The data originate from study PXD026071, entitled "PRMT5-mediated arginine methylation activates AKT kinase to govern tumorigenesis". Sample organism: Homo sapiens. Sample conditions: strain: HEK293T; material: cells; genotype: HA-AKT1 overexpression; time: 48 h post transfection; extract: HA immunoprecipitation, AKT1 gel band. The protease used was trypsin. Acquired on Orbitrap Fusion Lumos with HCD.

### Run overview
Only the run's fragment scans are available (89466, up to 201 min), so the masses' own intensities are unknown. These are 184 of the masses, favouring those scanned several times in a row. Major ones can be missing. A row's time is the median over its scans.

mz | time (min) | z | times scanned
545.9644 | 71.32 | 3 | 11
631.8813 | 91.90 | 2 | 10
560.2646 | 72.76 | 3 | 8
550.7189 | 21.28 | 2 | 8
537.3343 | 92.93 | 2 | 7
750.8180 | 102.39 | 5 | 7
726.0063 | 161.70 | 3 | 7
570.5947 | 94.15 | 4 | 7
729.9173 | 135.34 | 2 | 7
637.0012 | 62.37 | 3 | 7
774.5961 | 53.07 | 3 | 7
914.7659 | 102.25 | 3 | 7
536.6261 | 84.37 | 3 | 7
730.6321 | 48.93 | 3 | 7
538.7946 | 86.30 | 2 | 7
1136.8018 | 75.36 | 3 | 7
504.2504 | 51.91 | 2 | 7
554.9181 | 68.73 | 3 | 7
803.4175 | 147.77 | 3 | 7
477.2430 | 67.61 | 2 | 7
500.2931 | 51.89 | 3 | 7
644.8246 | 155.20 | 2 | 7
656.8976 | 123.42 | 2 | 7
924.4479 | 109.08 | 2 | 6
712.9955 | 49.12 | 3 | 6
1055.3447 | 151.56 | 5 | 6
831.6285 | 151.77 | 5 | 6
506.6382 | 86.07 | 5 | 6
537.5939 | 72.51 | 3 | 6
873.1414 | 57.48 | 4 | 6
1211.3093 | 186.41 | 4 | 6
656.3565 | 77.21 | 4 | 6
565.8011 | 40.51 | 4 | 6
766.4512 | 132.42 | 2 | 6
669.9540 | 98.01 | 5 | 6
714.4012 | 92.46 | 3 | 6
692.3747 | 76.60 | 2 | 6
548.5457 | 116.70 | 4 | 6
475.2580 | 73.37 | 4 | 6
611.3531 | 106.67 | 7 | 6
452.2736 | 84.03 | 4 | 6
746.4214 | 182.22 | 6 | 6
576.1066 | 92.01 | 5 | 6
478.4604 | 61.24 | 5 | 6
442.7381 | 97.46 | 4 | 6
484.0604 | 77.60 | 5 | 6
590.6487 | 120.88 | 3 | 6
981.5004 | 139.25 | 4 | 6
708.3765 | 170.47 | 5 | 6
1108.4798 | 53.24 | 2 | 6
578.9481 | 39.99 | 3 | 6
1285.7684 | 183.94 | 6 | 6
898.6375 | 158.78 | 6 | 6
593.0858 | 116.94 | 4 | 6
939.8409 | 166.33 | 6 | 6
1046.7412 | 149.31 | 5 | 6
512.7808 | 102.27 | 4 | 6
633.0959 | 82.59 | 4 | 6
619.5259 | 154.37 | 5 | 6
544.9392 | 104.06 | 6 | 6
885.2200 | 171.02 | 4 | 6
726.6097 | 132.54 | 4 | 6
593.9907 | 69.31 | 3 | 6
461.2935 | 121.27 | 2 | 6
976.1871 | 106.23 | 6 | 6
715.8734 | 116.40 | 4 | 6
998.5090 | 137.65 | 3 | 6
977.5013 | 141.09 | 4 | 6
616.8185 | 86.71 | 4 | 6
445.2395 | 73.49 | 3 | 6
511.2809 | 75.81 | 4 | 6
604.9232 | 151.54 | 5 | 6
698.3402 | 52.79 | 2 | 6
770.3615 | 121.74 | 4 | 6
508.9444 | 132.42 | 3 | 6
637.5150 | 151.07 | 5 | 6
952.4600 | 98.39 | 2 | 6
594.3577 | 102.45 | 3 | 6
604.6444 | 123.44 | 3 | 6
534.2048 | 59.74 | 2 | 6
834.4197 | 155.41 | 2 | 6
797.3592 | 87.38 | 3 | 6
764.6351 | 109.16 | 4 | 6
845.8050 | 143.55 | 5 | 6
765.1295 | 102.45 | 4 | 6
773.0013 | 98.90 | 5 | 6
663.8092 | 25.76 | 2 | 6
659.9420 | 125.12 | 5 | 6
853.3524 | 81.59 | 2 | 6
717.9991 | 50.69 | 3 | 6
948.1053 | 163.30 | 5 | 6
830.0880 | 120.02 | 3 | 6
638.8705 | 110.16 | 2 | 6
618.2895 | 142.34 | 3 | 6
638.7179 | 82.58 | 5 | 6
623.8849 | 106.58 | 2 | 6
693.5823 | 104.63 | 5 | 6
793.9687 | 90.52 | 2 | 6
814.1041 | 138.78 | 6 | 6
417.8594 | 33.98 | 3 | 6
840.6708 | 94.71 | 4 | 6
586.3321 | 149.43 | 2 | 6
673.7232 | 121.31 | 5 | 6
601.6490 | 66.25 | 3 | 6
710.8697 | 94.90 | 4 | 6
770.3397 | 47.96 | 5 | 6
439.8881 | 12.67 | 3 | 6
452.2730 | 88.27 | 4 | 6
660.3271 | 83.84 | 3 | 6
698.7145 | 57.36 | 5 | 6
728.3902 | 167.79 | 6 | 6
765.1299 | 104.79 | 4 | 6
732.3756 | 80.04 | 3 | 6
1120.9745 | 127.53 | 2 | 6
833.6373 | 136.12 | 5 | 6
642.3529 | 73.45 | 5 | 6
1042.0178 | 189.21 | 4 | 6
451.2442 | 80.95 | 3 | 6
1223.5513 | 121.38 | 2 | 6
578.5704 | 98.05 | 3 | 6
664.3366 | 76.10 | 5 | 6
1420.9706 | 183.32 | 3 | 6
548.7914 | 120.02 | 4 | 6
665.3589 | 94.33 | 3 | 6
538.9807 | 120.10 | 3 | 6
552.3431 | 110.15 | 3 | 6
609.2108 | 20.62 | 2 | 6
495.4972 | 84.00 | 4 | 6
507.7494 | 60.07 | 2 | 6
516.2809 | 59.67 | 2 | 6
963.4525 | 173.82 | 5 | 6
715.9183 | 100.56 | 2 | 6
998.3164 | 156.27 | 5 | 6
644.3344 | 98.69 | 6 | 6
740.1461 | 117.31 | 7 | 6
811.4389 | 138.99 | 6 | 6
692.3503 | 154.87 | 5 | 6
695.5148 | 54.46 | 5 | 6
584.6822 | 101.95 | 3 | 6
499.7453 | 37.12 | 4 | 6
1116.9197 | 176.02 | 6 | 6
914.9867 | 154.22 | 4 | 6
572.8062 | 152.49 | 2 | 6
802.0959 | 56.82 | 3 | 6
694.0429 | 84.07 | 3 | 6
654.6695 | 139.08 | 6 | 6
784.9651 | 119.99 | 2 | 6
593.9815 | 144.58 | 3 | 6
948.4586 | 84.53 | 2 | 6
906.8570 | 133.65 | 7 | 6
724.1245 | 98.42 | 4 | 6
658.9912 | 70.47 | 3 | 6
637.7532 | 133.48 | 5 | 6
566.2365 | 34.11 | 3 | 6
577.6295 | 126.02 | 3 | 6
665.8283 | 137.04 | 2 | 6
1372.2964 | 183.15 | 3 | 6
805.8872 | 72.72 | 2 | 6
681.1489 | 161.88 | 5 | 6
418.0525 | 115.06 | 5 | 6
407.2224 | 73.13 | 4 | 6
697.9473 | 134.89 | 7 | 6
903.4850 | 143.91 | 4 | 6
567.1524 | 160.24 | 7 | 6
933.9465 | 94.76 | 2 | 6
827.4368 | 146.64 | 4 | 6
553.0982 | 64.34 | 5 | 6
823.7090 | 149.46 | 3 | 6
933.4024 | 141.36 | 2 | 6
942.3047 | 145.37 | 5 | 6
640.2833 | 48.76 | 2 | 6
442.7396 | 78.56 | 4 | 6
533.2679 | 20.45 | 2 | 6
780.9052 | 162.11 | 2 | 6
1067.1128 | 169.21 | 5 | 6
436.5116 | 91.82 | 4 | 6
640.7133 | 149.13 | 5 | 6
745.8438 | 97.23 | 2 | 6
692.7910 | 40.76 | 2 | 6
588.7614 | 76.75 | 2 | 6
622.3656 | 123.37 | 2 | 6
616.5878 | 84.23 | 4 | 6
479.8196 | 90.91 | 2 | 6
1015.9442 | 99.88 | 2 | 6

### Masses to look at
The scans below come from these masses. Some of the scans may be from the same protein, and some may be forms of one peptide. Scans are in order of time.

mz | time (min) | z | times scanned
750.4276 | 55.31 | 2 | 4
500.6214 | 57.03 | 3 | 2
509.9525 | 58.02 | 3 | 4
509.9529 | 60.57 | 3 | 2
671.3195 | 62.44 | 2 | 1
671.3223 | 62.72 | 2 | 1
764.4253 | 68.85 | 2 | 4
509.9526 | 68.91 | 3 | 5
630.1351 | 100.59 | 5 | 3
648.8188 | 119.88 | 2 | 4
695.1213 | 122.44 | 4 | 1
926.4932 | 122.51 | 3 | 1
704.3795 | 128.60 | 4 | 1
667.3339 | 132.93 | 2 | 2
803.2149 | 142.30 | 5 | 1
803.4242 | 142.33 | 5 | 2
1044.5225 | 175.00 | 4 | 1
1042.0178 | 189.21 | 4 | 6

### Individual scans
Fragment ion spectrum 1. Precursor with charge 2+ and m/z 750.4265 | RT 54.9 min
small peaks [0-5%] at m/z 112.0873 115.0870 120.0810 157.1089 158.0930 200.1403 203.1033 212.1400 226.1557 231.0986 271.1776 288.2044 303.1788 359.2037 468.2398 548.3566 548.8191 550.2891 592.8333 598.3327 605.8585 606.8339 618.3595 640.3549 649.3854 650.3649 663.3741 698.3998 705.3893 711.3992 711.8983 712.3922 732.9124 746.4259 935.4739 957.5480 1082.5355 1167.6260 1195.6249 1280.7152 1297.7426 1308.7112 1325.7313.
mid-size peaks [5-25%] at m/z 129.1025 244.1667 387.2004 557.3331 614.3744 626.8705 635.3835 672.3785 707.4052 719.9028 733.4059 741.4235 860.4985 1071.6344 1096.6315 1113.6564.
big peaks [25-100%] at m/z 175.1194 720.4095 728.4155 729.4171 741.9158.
Putative IDs:
1) TERPRPNTFIIR (99%)
Peak assignments:
112.09  immonium R-NH3
120.08  immonium F
157.11  y1-H2O
158.09  y1-NH3
175.12  y1
203.10  a2
231.10  b2
271.18  y2-NH3
288.20  y2
359.20  a3
387.20  b3
468.24  b8-NH3^2
548.36  y4
548.82  y9-NH3^2
550.29  b9^2
557.33  y9^2
606.83  b10^2
626.87  y10-NH3^2
635.38  y10^2
640.35  b5
663.37  b11^2
741.42  precursor-H2O^2
741.92  precursor-NH3^2
746.43  y6-NH3
860.50  y7
935.47  b8-NH3
1082.54  b9-NH3
1096.63  y9-NH3
1113.66  y9
1195.62  b10-NH3
1297.74  a11
1308.71  b11-NH3
1325.73  b11

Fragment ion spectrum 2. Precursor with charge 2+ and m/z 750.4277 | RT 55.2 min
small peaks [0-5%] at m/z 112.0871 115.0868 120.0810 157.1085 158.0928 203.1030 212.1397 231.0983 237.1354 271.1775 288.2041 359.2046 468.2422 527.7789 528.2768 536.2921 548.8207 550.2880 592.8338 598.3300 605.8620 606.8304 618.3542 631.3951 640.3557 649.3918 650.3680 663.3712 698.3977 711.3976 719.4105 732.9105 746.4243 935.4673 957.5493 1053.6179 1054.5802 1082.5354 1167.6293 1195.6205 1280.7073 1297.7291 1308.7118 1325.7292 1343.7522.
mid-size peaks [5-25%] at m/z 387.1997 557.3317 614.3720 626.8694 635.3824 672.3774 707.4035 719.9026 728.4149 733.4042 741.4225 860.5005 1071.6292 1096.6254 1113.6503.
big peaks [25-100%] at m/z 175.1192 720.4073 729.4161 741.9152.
The same precursor as scan 1 and at about the same time. Recurring here: scan 1's b11, b11^2, y1, y2, y7, y9, y9^2 and y10^2.
Putative IDs:
1) TERPRPNTFIIR (99%)
Peak assignments:
112.09  immonium R-NH3
120.08  immonium F
157.11  y1-H2O
158.09  y1-NH3
175.12  y1
203.10  a2
231.10  b2
271.18  y2-NH3
288.20  y2
359.20  a3
387.20  b3
468.24  b8-NH3^2
548.82  y9-NH3^2
550.29  b9^2
557.33  y9^2
606.83  b10^2
626.87  y10-NH3^2
631.40  y5-H2O
635.38  y10^2
640.36  b5
663.37  b11^2
741.42  precursor-H2O^2
741.92  precursor-NH3^2
746.42  y6-NH3
860.50  y7
935.47  b8-NH3
1082.54  b9-NH3
1096.63  y9-NH3
1113.65  y9
1195.62  b10-NH3
1308.71  b11-NH3
1325.73  b11

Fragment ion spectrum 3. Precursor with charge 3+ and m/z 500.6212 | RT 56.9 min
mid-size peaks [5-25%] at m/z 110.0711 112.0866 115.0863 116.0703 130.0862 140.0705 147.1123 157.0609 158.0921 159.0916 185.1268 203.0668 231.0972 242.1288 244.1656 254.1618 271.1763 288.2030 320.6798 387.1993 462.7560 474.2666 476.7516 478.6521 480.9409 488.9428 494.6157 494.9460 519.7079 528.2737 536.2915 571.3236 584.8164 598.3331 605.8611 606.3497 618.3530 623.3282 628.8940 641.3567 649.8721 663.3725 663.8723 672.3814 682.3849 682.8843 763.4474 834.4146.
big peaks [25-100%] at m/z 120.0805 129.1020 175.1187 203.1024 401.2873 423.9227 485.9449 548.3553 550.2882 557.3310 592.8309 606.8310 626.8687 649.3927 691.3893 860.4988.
The same neutral mass as scan 2, in a different charge state, but 2 min later. Recurring here: scan 2's b3, b9^2, b10^2, b11^2, y1, y2, y7 and y9^2.
Putative IDs:
1) TERPRPNTFIIR (99%)
Peak assignments:
112.09  immonium R-NH3
120.08  immonium F
158.09  y1-NH3
175.12  y1
203.10  a2
231.10  b2
254.16  int(RP)
271.18  y2-NH3
288.20  y2
320.68  b5^2
387.20  b3
401.29  y3
423.92  y10^3
476.75  b8^2
494.62  precursor-H2O^3
494.95  precursor-NH3^3
548.36  y4
550.29  b9^2
557.33  y9^2
606.83  b10^2
623.33  b5-NH3
626.87  y10-NH3^2
663.37  b11^2
663.87  b11^2 isotope
691.39  y11-NH3^2
763.45  y6
834.41  b7-NH3
860.50  y7

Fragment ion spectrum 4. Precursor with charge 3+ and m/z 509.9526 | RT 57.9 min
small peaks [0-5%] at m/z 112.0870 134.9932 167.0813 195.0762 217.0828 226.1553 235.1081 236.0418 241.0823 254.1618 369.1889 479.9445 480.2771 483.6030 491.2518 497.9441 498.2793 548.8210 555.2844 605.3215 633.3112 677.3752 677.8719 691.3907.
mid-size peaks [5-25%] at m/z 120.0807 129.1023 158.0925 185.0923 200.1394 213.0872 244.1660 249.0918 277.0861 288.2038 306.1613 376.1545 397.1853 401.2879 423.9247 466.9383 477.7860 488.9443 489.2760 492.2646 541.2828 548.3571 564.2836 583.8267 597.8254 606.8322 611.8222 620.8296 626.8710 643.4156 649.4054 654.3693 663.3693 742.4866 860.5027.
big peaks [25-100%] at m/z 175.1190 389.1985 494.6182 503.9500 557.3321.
Compared with scan 3, the neutral mass is about 27.99 Da heavier. Shared peaks include scan 3's y1, y2, y3, y4, y7, y9^2 and y10^3. Moved by the same mass, divided by the ion's charge: that scan's b9^2 to 564.28, b10^2 to 620.83, b11^2 to 677.38.
Putative IDs:
1) (+27.99)-TERPRPNTFIIR (70%)
2) T(+27.99)ERPRPNTFIIR (10%)
Peak assignments, taking the likeliest candidate:
112.09  immonium R-NH3
120.08  immonium F
158.09  y1-NH3
175.12  y1
241.08  b2-H2O
288.20  y2
397.19  b3-H2O
401.29  y3
423.92  y10^3
466.94  y11^3
503.95  precursor-H2O^3
548.36  y4
548.82  y9-NH3^2
555.28  b9-H2O^2
557.33  y9^2
564.28  b9^2
611.82  b10-H2O^2
620.83  b10^2
626.87  y10-NH3^2
649.41  y5
677.38  b11^2
677.87  b11^2 isotope
691.39  y11-NH3^2
860.50  y7

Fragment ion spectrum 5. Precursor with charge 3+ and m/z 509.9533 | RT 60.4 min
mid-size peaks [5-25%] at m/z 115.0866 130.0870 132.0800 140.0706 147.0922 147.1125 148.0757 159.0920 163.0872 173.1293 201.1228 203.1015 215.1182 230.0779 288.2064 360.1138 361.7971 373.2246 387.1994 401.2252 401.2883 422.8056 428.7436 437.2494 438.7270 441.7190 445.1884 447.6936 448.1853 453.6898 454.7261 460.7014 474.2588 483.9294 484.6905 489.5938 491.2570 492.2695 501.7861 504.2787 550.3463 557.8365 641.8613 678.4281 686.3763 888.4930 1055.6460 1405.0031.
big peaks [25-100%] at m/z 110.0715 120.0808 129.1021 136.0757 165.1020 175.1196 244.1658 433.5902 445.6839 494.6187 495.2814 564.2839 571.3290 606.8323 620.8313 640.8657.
Putative IDs:
1) TERPRPNT(+27.99)FIIR (35%)
Peak assignments:
120.08  immonium F
175.12  y1
203.10  a2
288.21  y2
387.20  b3
401.29  y3
504.28  precursor-NH3^3
564.28  b9^2
571.33  y9^2
620.83  b10^2
640.87  y10-NH3^2
888.49  y7

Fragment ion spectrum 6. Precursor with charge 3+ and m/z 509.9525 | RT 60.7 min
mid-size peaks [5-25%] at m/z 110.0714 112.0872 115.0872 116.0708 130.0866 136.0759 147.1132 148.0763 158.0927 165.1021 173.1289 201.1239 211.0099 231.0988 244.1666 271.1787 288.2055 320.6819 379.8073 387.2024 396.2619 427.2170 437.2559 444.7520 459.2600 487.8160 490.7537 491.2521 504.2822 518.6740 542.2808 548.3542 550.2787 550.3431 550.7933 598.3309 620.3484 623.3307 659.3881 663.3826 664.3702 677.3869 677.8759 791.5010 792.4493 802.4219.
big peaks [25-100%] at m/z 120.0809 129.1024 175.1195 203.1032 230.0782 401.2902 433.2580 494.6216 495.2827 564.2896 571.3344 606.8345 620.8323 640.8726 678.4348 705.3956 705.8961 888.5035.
Relative to scan 3, this peptide measures about 27.99 Da heavier. Shared peaks include that scan's b2, b3, b5^2, y1, y2, y3 and y4. Shifted by that mass, divided by the ion's charge: that scan's b8^2 to 490.75, b9^2 to 564.29, b10^2 to 620.83, y7 to 888.50, y9^2 to 571.33.
Putative IDs:
1) TERPRPNT(+27.99)FIIR (85%)
Peak assignments:
112.09  immonium R-NH3
120.08  immonium F
158.09  y1-NH3
175.12  y1
203.10  a2
231.10  b2
271.18  y2-NH3
288.21  y2
320.68  b5^2
387.20  b3
401.29  y3
433.26  y10^3
444.75  y7^2
490.75  b8^2
491.25  b8^2 isotope
504.28  precursor-NH3^3
548.35  y4
564.29  b9^2
571.33  y9^2
620.83  b10^2
623.33  b5-NH3
640.87  y10-NH3^2
659.39  y5-H2O
705.40  y11-NH3^2
705.90  y11-NH3^2 isotope
888.50  y7

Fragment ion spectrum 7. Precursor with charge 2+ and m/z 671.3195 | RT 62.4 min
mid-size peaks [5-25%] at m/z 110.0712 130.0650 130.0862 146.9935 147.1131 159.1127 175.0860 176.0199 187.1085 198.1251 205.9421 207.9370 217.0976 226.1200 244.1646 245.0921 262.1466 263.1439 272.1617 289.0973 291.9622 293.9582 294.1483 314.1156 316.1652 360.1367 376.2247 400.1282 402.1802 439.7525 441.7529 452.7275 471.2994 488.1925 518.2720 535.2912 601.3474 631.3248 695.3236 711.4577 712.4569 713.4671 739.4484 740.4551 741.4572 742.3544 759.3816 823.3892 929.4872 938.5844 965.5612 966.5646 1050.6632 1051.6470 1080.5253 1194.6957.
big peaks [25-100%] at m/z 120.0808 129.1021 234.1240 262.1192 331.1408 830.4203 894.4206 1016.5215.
Putative IDs:
1) NFSVAQC(+57.02)QLM(+15.99)K (99%)
Peak assignments:
120.08  immonium F
129.10  y1-H2O
130.09  y1-NH3
147.11  y1
234.12  a2
245.09  b2-NH3
262.12  b2
294.15  y2
331.14  b3-H2O
360.14  int(AQC(+57.02))
402.18  int(C(+57.02)QL)
488.19  int(AQC(+57.02)Q)
518.27  y4-NH3
535.29  y4
631.32  y5-CH4SO
695.32  y5
759.38  y6-CH4SO
823.39  y6
830.42  y7-CH4SO
894.42  y7
929.49  y8-CH4SO
1016.52  y9-CH4SO
1080.53  y9

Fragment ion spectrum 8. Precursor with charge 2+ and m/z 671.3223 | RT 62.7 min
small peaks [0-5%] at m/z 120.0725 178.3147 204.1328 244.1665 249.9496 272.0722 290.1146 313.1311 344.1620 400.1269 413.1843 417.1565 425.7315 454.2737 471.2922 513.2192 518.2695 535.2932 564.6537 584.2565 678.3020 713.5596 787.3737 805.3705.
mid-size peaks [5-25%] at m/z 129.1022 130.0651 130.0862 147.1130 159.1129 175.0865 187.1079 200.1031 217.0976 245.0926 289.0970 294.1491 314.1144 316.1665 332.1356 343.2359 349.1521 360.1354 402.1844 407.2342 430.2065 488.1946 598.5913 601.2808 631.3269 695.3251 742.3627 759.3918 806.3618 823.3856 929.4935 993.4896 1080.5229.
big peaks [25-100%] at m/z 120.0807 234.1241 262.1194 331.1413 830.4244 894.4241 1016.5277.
Same precursor as scan 7 and at about the same time. Shared peaks include that scan's b2, y1, y2, y4, y5, y6, y7 and y9.
Putative IDs:
1) NFSVAQC(+57.02)QLM(+15.99)K (99%)
Peak assignments:
120.08  immonium F
129.10  y1-H2O
130.09  y1-NH3
147.11  y1
159.11  int(SV-CO)
187.11  int(SV)
200.10  int(AQ)
234.12  a2
245.09  b2-NH3
262.12  b2
289.10  int(QC(+57.02))
294.15  y2
331.14  b3-H2O
343.24  y3-CH4SO
349.15  b3
360.14  int(AQC(+57.02))
402.18  int(C(+57.02)QL)
407.23  y3
417.16  int(QC(+57.02)Q)
430.21  b4-H2O
471.29  y4-CH4SO
488.19  int(AQC(+57.02)Q)
518.27  y4-NH3
535.29  y4
631.33  y5-CH4SO
678.30  y5-NH3
695.33  y5
806.36  y6-NH3
823.39  y6
830.42  y7-CH4SO
894.42  y7
929.49  y8-CH4SO
993.49  y8
1016.53  y9-CH4SO
1080.52  y9

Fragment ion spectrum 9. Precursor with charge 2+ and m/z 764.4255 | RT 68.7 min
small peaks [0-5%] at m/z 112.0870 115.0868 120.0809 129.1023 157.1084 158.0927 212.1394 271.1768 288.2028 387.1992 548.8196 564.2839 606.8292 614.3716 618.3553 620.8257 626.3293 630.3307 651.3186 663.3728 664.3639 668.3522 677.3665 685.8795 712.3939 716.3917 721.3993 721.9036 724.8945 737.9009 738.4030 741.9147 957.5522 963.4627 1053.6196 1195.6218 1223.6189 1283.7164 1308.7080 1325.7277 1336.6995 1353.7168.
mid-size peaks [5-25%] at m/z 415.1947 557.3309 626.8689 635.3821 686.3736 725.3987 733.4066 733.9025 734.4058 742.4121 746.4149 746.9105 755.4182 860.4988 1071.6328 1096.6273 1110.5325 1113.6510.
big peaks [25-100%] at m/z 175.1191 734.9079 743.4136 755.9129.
The same neutral mass as scan 6, in a different charge state, but 8 min later. A modification may sit on another residue here, which would move the fragments between the two sites. Recurring here: scan 6's b9^2, b10^2, y1 and y2.
Putative IDs:
1) (+27.99)-TERPRPNTFIIR (60%)
2) T(+27.99)ERPRPNTFIIR (20%)
Peak assignments, taking the likeliest candidate:
112.09  immonium R-NH3
120.08  immonium F
157.11  y1-H2O
158.09  y1-NH3
175.12  y1
271.18  y2-NH3
288.20  y2
387.20  a3
415.19  b3
548.82  y9-NH3^2
557.33  y9^2
564.28  b9^2
620.83  b10^2
626.87  y10-NH3^2
635.38  y10^2
651.32  b5-NH3
668.35  b5
677.37  b11^2
746.41  y6-NH3
755.42  precursor-H2O^2
755.91  precursor-NH3^2
860.50  y7
963.46  b8-NH3
1096.63  y9-NH3
1110.53  b9-NH3
1113.65  y9
1223.62  b10-NH3
1325.73  a11
1336.70  b11-NH3
1353.72  b11

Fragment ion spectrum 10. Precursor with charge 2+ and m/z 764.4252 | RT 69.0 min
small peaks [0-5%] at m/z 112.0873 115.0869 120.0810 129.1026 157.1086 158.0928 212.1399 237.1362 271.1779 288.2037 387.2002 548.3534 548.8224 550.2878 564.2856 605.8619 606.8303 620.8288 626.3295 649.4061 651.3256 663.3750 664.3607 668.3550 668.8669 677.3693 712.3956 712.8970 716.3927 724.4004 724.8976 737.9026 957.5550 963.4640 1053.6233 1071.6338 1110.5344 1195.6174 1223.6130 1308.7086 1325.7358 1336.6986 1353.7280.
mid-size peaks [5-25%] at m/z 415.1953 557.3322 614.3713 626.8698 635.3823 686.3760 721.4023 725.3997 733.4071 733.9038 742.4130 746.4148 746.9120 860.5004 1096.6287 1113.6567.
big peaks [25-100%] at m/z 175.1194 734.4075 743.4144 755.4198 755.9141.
Same neutral mass as scan 6, at another charge, but 8 min later. A modification may sit on another residue here, which would move the fragments between the two sites. The peaks in common include scan 6's b9^2, b10^2, y1, y2 and y4.
Putative IDs:
1) (+27.99)-TERPRPNTFIIR (65%)
2) T(+27.99)ERPRPNTFIIR (20%)
Peak assignments, taking the likeliest candidate:
112.09  immonium R-NH3
120.08  immonium F
157.11  y1-H2O
158.09  y1-NH3
175.12  y1
271.18  y2-NH3
288.20  y2
387.20  a3
415.20  b3
548.35  y4
548.82  y9-NH3^2
557.33  y9^2
564.29  b9^2
620.83  b10^2
626.87  y10-NH3^2
635.38  y10^2
649.41  y5
651.33  b5-NH3
668.36  b5
677.37  b11^2
746.41  y6-NH3
755.42  precursor-H2O^2
755.91  precursor-NH3^2
860.50  y7
963.46  b8-NH3
1096.63  y9-NH3
1110.53  b9-NH3
1113.66  y9
1223.61  b10-NH3
1325.74  a11
1336.70  b11-NH3
1353.73  b11

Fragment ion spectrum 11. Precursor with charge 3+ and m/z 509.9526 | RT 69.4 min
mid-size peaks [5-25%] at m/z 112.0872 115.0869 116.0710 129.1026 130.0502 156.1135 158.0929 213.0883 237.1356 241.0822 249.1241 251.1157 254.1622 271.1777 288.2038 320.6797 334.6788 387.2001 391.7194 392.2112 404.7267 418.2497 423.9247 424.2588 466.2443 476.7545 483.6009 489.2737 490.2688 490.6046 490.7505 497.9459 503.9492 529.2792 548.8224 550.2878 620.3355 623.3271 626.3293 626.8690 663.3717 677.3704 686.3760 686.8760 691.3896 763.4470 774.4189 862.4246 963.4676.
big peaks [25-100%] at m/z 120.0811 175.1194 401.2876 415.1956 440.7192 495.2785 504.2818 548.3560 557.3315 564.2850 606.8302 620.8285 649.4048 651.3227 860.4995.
The same precursor as scan 6, but 9 min later. A modification may sit on another residue here, which would move the fragments between the two sites. Shared peaks include that scan's b8^2, b9^2, b10^2, y1, y2, y3 and y4.
Putative IDs:
1) (+27.99)-TERPRPNTFIIR (85%)
Peak assignments:
112.09  immonium R-NH3
120.08  immonium F
130.05  b1
158.09  y1-NH3
175.12  y1
241.08  b2-H2O
249.12  int(TF)
254.16  int(RP)
271.18  y2-NH3
288.20  y2
334.68  b5^2
387.20  a3
401.29  y3
415.20  b3
423.92  y10^3
424.26  y10^3 isotope
490.75  b8^2
503.95  precursor-H2O^3
504.28  precursor-NH3^3
548.36  y4
548.82  y9-NH3^2
557.33  y9^2
564.29  b9^2
620.83  b10^2
626.87  y10-NH3^2
649.40  y5
651.32  b5-NH3
677.37  b11^2
691.39  y11-NH3^2
763.45  y6
860.50  y7
862.42  b7-NH3
963.47  b8-NH3

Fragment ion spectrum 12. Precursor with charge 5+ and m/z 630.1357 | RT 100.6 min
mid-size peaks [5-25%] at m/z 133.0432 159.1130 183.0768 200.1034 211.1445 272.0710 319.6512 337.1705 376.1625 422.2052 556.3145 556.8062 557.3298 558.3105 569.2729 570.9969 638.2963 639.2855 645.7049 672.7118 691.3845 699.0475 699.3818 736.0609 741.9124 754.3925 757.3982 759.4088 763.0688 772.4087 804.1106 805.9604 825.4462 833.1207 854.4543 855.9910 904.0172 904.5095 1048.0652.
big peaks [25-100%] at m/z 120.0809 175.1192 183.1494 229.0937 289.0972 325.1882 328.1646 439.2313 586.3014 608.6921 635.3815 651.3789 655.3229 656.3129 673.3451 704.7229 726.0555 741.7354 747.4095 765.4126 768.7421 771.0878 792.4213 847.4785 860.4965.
Compared with scan 3, this peptide measures about 1646.80 Da heavier. The peaks in common include scan 3's y1, y7 and y9^2.
Putative IDs:
1) PLNNFSVAQC(+57.02)QLM(+15.99)KTERPRPNTFIIR (99%)
Peak assignments:
120.08  immonium F
133.04  immonium C(cam)
175.12  y1
183.15  a2
200.10  int(AQ)
211.14  b2
229.09  int(NN)
289.10  int(QC(+57.02))
325.19  b3
376.16  int(NNF)
422.21  b4-NH3
439.23  b4
557.33  y9^2
569.27  b5-NH3
586.30  b5
635.38  y10^2
655.32  b6-H2O
672.71  y16^3
691.38  y11-NH3^2
726.06  y17^3
741.91  y12-NH3^2
754.39  b7-H2O
768.74  y18^3
792.42  y19^3
805.96  y13-NH3^2
825.45  y20^3
854.45  y21^3
860.50  y7

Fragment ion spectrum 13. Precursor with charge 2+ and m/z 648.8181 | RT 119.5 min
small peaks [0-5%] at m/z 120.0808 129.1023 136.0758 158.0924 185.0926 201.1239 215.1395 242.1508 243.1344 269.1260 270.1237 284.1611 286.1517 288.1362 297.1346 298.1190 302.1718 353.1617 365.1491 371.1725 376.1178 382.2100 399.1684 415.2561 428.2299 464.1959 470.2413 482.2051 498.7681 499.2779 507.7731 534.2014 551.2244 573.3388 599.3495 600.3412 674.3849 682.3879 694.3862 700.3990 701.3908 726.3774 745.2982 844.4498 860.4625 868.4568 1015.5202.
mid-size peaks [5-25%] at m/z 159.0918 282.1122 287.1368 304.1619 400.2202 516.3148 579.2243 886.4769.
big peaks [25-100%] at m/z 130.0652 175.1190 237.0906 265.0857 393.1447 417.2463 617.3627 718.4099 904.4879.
Putative IDs:
1) C(+47.98)LQWTTVIER (85%)
Peak assignments:
158.09  y1-NH3
159.09  immonium W
175.12  y1
201.12  int(TV)
215.14  int(IE-CO)
237.09  a2
242.15  int(LQ)
243.13  int(IE)
265.09  b2
270.12  int(WT-H2O)
284.16  int(TTV-H2O)
286.15  y2-H2O
287.14  y2-NH3
288.14  int(WT)
302.17  int(TTV)
304.16  y2
365.15  a3
376.12  b3-NH3
393.14  b3
400.22  y3-NH3
415.26  int(TTVI)
417.25  y3
428.23  int(LQW)
507.77  y8-H2O^2
516.31  y4
579.22  b4
599.35  y5-H2O
600.34  y5-NH3
617.36  y5
700.40  y6-H2O
701.39  y6-NH3
718.41  y6
886.48  y7-H2O
904.49  y7
1015.52  y8-NH3

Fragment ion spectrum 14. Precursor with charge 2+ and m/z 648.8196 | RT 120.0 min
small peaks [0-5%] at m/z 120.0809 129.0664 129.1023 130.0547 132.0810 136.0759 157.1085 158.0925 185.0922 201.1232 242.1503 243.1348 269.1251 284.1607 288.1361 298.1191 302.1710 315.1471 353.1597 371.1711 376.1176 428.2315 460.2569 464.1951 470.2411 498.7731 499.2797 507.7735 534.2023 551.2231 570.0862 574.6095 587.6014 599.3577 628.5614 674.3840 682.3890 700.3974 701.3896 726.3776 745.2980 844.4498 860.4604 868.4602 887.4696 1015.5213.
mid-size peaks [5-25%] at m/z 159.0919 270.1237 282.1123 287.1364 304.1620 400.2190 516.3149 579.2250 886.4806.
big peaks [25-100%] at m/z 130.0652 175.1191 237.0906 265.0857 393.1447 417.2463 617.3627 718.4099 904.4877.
Same precursor as scan 13. Shared peaks include scan 13's b4, y1, y2, y3, y4, y5, y6 and y7.
Putative IDs:
1) C(+47.98)LQWTTVIER (85%)
Peak assignments:
157.11  y1-H2O
158.09  y1-NH3
159.09  immonium W
175.12  y1
201.12  int(TV)
237.09  a2
242.15  int(LQ)
243.13  int(IE)
265.09  b2
270.12  int(WT-H2O)
284.16  int(TTV-H2O)
287.14  y2-NH3
288.14  int(WT)
302.17  int(TTV)
304.16  y2
315.15  int(QW)
376.12  b3-NH3
393.14  b3
400.22  y3-NH3
417.25  y3
428.23  int(LQW)
507.77  y8-H2O^2
516.31  y4
579.23  b4
599.36  y5-H2O
617.36  y5
700.40  y6-H2O
701.39  y6-NH3
718.41  y6
886.48  y7-H2O
887.47  y7-NH3
904.49  y7
1015.52  y8-NH3

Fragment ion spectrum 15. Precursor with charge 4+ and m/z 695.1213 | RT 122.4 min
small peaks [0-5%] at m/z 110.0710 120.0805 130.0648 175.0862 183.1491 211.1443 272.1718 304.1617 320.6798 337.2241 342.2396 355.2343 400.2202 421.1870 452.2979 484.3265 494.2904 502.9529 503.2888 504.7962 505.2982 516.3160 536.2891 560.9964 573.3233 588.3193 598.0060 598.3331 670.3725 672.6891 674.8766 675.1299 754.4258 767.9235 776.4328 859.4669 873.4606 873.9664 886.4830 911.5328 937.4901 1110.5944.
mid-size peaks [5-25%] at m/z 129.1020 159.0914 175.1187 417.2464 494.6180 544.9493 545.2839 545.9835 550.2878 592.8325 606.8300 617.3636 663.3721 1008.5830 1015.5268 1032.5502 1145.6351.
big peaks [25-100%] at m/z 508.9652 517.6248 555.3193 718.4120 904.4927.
Against scan 14, the neutral mass is about 1480.83 Da heavier. Shared peaks include scan 14's y1, y2, y3, y4, y5, y6 and y7.
Putative IDs:
1) TERPRPNTFIIRC(+47.98)LQWTTVIER (85%)
Peak assignments:
120.08  immonium F
159.09  immonium W
175.12  y1
304.16  y2
320.68  b5^2
400.22  y3-NH3
417.25  y3
421.19  int(IRC(+47.98))
494.62  b12^3
516.32  y4
544.95  b13^3
545.28  b13^3 isotope
550.29  b9^2
573.32  y9^2
606.83  b10^2
617.36  y5
663.37  b11^2
718.41  y6
873.46  b14^2
873.97  b14^2 isotope
886.48  y7-H2O
904.49  y7
937.49  b15^2
1015.53  y8-NH3
1032.55  y8
1145.64  y9

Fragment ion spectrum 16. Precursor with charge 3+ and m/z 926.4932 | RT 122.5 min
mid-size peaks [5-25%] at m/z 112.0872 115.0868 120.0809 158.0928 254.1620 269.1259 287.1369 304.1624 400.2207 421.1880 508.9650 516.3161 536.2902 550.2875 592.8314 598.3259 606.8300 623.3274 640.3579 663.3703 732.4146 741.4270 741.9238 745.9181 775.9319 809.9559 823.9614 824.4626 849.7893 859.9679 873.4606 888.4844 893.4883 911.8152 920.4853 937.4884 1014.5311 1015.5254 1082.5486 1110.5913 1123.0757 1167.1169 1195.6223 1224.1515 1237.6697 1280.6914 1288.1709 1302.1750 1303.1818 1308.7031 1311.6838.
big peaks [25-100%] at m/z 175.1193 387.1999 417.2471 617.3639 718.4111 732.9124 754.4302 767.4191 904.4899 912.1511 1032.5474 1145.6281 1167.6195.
The same neutral mass as scan 15, at another charge and at about the same time. The peaks in common include scan 15's y2, y3, y4, y5, y6, y7, y8 and y9.
Putative IDs:
1) TERPRPNTFIIRC(+47.98)LQWTTVIER (90%)
Peak assignments:
112.09  immonium R-NH3
120.08  immonium F
158.09  y1-NH3
175.12  y1
254.16  int(RP)
287.14  y2-NH3
304.16  y2
387.20  b3
400.22  y3-NH3
417.25  y3
421.19  int(IRC(+47.98))
516.32  y4
550.29  b9^2
606.83  b10^2
617.36  y5
623.33  b5-NH3
640.36  b5
663.37  b11^2
718.41  y6
732.41  b12-H2O^2
732.91  b12-NH3^2
741.43  b12^2
741.92  b12^2 isotope
849.79  y20^3
873.46  b14^2
904.49  y7
920.49  precursor-H2O^3
937.49  b15^2
1014.53  y8-H2O
1015.53  y8-NH3
1032.55  y8
1082.55  b9-NH3
1123.08  b18-NH3^2
1145.63  y9
1195.62  b10-NH3
1302.18  b21^2
1308.70  b11-NH3

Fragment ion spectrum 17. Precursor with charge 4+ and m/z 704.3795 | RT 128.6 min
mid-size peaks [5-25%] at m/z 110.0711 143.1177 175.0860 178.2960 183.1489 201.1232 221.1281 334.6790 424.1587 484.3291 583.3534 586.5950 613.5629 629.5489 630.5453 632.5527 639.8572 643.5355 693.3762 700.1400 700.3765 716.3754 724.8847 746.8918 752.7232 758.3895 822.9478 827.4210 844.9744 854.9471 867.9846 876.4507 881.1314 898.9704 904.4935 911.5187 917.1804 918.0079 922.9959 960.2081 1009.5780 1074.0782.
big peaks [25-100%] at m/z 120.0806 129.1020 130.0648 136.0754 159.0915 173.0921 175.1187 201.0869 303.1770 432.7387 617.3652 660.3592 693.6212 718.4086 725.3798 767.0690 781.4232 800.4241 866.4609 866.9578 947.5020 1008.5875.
Putative IDs:
1) (+27.99)-TERPRPNTFIIRC(+57.02)LQWTTVIER (30%)
Peak assignments:
120.08  immonium F
159.09  immonium W
175.12  y1
334.68  b5^2
617.37  y5
639.86  y20^4
718.41  y6
767.07  b18^3
904.49  y7
918.01  y14^2
947.50  b15-NH3^2
1074.08  y17^2

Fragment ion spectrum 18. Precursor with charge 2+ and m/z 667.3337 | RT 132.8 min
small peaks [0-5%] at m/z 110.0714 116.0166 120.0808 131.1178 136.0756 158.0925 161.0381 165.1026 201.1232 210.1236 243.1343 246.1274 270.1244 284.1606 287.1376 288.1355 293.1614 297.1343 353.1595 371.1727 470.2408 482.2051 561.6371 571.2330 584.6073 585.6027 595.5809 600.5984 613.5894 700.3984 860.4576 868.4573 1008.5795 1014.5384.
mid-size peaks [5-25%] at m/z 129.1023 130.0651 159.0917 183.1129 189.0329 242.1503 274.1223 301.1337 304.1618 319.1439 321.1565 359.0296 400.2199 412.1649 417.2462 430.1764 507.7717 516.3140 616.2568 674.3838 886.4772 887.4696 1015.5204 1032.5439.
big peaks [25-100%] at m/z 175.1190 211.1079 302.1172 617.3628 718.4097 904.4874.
Against scan 14, the neutral mass is about 37.03 Da heavier. Recurring here: that scan's y1, y2, y3, y4, y5, y6 and y7. Moved by the same mass: scan 14's b2 to 302.12, b3 to 430.18, b4 to 616.26.
Putative IDs:
1) (+27.99)-C(+57.02)LQWTTVIER (90%)
Peak assignments:
158.09  y1-NH3
159.09  immonium W
161.04  a1
175.12  y1
183.11  int(TV-H2O)
189.03  b1
201.12  int(TV)
242.15  int(LQ)
243.13  int(IE)
270.12  int(WT-H2O)
274.12  a2
287.14  y2-NH3
288.14  int(WT)
302.12  b2
304.16  y2
400.22  y3-NH3
412.16  b3-H2O
417.25  y3
430.18  b3
507.77  y8-H2O^2
516.31  y4
616.26  b4
617.36  y5
700.40  y6-H2O
718.41  y6
886.48  y7-H2O
887.47  y7-NH3
904.49  y7
1014.54  y8-H2O
1015.52  y8-NH3
1032.54  y8

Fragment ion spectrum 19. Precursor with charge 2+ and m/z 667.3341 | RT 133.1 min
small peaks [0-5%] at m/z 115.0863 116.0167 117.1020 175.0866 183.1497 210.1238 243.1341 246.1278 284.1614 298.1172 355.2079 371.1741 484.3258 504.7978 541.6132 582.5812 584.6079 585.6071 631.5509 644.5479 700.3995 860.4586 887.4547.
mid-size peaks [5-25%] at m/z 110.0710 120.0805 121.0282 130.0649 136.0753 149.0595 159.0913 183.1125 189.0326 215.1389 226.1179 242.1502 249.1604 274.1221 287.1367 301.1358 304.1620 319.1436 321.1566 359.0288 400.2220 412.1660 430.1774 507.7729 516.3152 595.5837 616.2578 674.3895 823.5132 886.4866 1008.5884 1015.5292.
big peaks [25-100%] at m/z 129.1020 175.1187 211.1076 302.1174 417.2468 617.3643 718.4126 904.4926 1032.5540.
The same precursor as scan 18 and at about the same time. Recurring here: scan 18's y1, y2, y3, y4, y5, y6, y7 and y8.
Putative IDs:
1) (+27.99)-C(+57.02)LQWTTVIER (90%)
Peak assignments:
159.09  immonium W
175.12  y1
189.03  b1
215.14  int(IE-CO)
242.15  int(LQ)
243.13  int(IE)
274.12  a2
287.14  y2-NH3
302.12  b2
304.16  y2
400.22  y3-NH3
412.17  b3-H2O
417.25  y3
430.18  b3
507.77  y8-H2O^2
516.32  y4
616.26  b4
617.36  y5
700.40  y6-H2O
718.41  y6
886.49  y7-H2O
904.49  y7
1015.53  y8-NH3
1032.55  y8

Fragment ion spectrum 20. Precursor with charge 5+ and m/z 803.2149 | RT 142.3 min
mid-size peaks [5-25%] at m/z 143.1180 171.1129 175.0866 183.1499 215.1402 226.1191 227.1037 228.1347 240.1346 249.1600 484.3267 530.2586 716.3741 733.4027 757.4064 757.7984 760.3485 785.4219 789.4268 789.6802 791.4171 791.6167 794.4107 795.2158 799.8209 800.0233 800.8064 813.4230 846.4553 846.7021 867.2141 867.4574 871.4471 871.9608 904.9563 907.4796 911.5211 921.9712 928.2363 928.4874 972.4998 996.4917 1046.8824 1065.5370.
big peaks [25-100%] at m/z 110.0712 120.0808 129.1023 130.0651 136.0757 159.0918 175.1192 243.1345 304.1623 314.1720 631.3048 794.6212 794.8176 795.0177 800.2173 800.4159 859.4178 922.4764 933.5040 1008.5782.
Putative IDs:
1) TERPRPNTFIIRC(+57.02)LQWTTVIERTFHVETPEER (90%)
Peak assignments:
110.07  immonium H
120.08  immonium F
159.09  immonium W
175.12  y1
304.16  y2
530.26  y4
631.30  y5
760.35  y6
799.82  precursor-NH3^5
800.02  precursor-NH3^5 isotope
800.22  precursor-NH3^5 2nd isotope
800.42  precursor-NH3^5 3rd isotope
859.42  y7
871.45  y14^2
921.97  y15^2
922.48  y15^2 isotope
933.50  b15-NH3^2
972.50  y16^2
1065.54  y17^2

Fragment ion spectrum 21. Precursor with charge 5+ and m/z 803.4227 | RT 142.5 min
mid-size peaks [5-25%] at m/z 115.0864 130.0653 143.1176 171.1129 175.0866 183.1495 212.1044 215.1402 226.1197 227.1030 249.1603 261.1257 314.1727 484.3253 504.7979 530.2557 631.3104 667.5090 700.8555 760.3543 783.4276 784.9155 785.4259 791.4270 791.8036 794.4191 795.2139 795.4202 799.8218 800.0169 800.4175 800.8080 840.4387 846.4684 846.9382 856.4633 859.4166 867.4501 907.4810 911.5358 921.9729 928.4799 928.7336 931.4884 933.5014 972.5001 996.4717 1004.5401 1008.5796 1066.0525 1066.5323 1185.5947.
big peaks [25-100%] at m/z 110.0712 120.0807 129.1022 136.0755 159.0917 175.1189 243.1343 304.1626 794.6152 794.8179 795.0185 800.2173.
Putative IDs:
1) TERPRPNTFIIRC(+57.02)LQWTTVIERTFHVETPEER isolated at M+1 (85%)
Peak assignments:
110.07  immonium H
120.08  immonium F
159.09  immonium W
175.12  y1
304.16  y2
530.26  y4
631.31  y5
700.86  y11^2
760.35  y6
799.82  precursor-NH3^5
800.02  precursor-NH3^5 isotope
800.22  precursor-NH3^5 2nd isotope
800.42  precursor-NH3^5 3rd isotope
859.42  y7
921.97  y15^2
933.50  b15-NH3^2
972.50  y16^2
996.47  y8

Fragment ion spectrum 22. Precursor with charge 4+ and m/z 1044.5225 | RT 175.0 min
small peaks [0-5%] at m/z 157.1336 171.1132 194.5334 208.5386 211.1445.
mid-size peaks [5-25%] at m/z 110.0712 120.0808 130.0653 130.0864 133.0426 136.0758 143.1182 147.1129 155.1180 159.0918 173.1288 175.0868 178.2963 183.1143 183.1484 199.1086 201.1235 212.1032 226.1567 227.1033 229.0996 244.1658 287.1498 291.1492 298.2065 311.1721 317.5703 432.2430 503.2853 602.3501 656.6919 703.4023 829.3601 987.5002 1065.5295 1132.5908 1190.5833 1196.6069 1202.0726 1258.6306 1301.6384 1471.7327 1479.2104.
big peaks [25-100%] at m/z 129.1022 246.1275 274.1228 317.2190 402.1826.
Putative IDs:
1) C(+57.02)LQWTTVIERTFHVETPEEREEWTTAIQTVADGLK isolated at M+1 (85%)
Peak assignments:
110.07  immonium H
120.08  immonium F
129.10  y1-H2O
130.09  y1-NH3
133.04  a1
143.12  int(VA-CO)
147.11  y1
159.09  immonium W
171.11  int(VA)
173.13  int(TV-CO)
183.11  int(TV-H2O)
199.11  int(TP)
201.12  int(TV)
227.10  int(PE)
246.13  a2
274.12  b2
317.22  y3
402.18  b3
432.24  y4
503.29  y5
602.35  y6
703.40  y7
1202.07  y21^2
1479.21  b23^2

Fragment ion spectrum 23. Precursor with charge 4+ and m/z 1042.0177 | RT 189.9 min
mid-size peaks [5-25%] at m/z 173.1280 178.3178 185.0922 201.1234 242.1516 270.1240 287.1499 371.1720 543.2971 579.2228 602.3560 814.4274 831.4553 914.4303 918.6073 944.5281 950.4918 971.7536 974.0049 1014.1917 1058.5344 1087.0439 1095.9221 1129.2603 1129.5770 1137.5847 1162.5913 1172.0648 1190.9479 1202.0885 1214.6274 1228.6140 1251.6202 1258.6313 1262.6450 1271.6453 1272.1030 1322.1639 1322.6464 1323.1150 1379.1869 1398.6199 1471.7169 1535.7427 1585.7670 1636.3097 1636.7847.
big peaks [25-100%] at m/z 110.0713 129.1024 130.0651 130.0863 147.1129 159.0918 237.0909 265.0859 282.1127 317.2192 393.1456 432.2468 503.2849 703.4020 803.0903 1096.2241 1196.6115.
Relative to scan 14, the neutral mass is about 2868.42 Da heavier. Recurring here: scan 14's b2, b3 and b4.
Putative IDs:
1) C(+47.98)LQWTTVIERTFHVETPEEREEWTTAIQTVADGLK (85%)
Peak assignments:
110.07  immonium H
129.10  y1-H2O
130.09  y1-NH3
147.11  y1
159.09  immonium W
173.13  int(TV-CO)
201.12  int(TV)
237.09  a2
242.15  int(LQ)
265.09  b2
317.22  y3
393.15  b3
432.25  y4
503.28  y5
579.22  b4
602.36  y6
703.40  y7
814.43  y8-NH3
831.46  y8
944.53  y9
974.00  y17^2
1087.04  y19^2
1137.58  y20^2
1162.59  y30^3
1202.09  y21^2
1251.62  y22^2

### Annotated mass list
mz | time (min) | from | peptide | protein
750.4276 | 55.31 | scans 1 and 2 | TERPRPNTFIIR | AKT1
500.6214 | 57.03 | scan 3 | TERPRPNTFIIR | AKT1
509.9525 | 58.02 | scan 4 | (+27.99)-TERPRPNTFIIR (site uncertain) | AKT1
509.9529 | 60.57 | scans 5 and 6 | TERPRPNT(+27.99)FIIR | AKT1
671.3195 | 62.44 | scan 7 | NFSVAQC(+57.02)QLM(+15.99)K | AKT1
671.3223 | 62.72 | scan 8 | NFSVAQC(+57.02)QLM(+15.99)K | AKT1
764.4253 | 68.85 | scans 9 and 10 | (+27.99)-TERPRPNTFIIR (site uncertain) | AKT1
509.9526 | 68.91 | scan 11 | (+27.99)-TERPRPNTFIIR | AKT1
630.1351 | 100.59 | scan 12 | PLNNFSVAQC(+57.02)QLM(+15.99)KTERPRPNTFIIR | AKT1
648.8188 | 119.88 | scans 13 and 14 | C(+47.98)LQWTTVIER | AKT1 (or a close relative)
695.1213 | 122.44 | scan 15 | TERPRPNTFIIRC(+47.98)LQWTTVIER | AKT1
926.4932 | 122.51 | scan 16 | TERPRPNTFIIRC(+47.98)LQWTTVIER | AKT1
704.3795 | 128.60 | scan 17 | (+27.99)-TERPRPNTFIIRC(+57.02)LQWTTVIER (only a guess) | AKT1, if the peptide is right
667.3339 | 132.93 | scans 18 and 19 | (+27.99)-C(+57.02)LQWTTVIER | AKT1 (or a close relative)
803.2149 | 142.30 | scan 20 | TERPRPNTFIIRC(+57.02)LQWTTVIERTFHVETPEER | AKT1
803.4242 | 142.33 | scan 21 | TERPRPNTFIIRC(+57.02)LQWTTVIERTFHVETPEER isolated at M+1 | AKT1
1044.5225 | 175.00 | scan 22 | C(+57.02)LQWTTVIERTFHVETPEEREEWTTAIQTVADGLK isolated at M+1 | AKT1
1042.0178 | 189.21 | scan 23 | C(+47.98)LQWTTVIERTFHVETPEEREEWTTAIQTVADGLK | AKT1

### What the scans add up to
- Scans 1, 2, 3, 4, 6, 7, 8, 9, 10, 11, 12, 13, 14, 15, 16, 18, 19, 20, 21, 22 and 23: 7 peptides of RAC-alpha serine/threonine-protein kinase (AKT1, P31749). These scans cover residues 51-111 of its 480 residues. 1 of the peptides could also come from a close relative. Scans 5 and 17 may belong here too.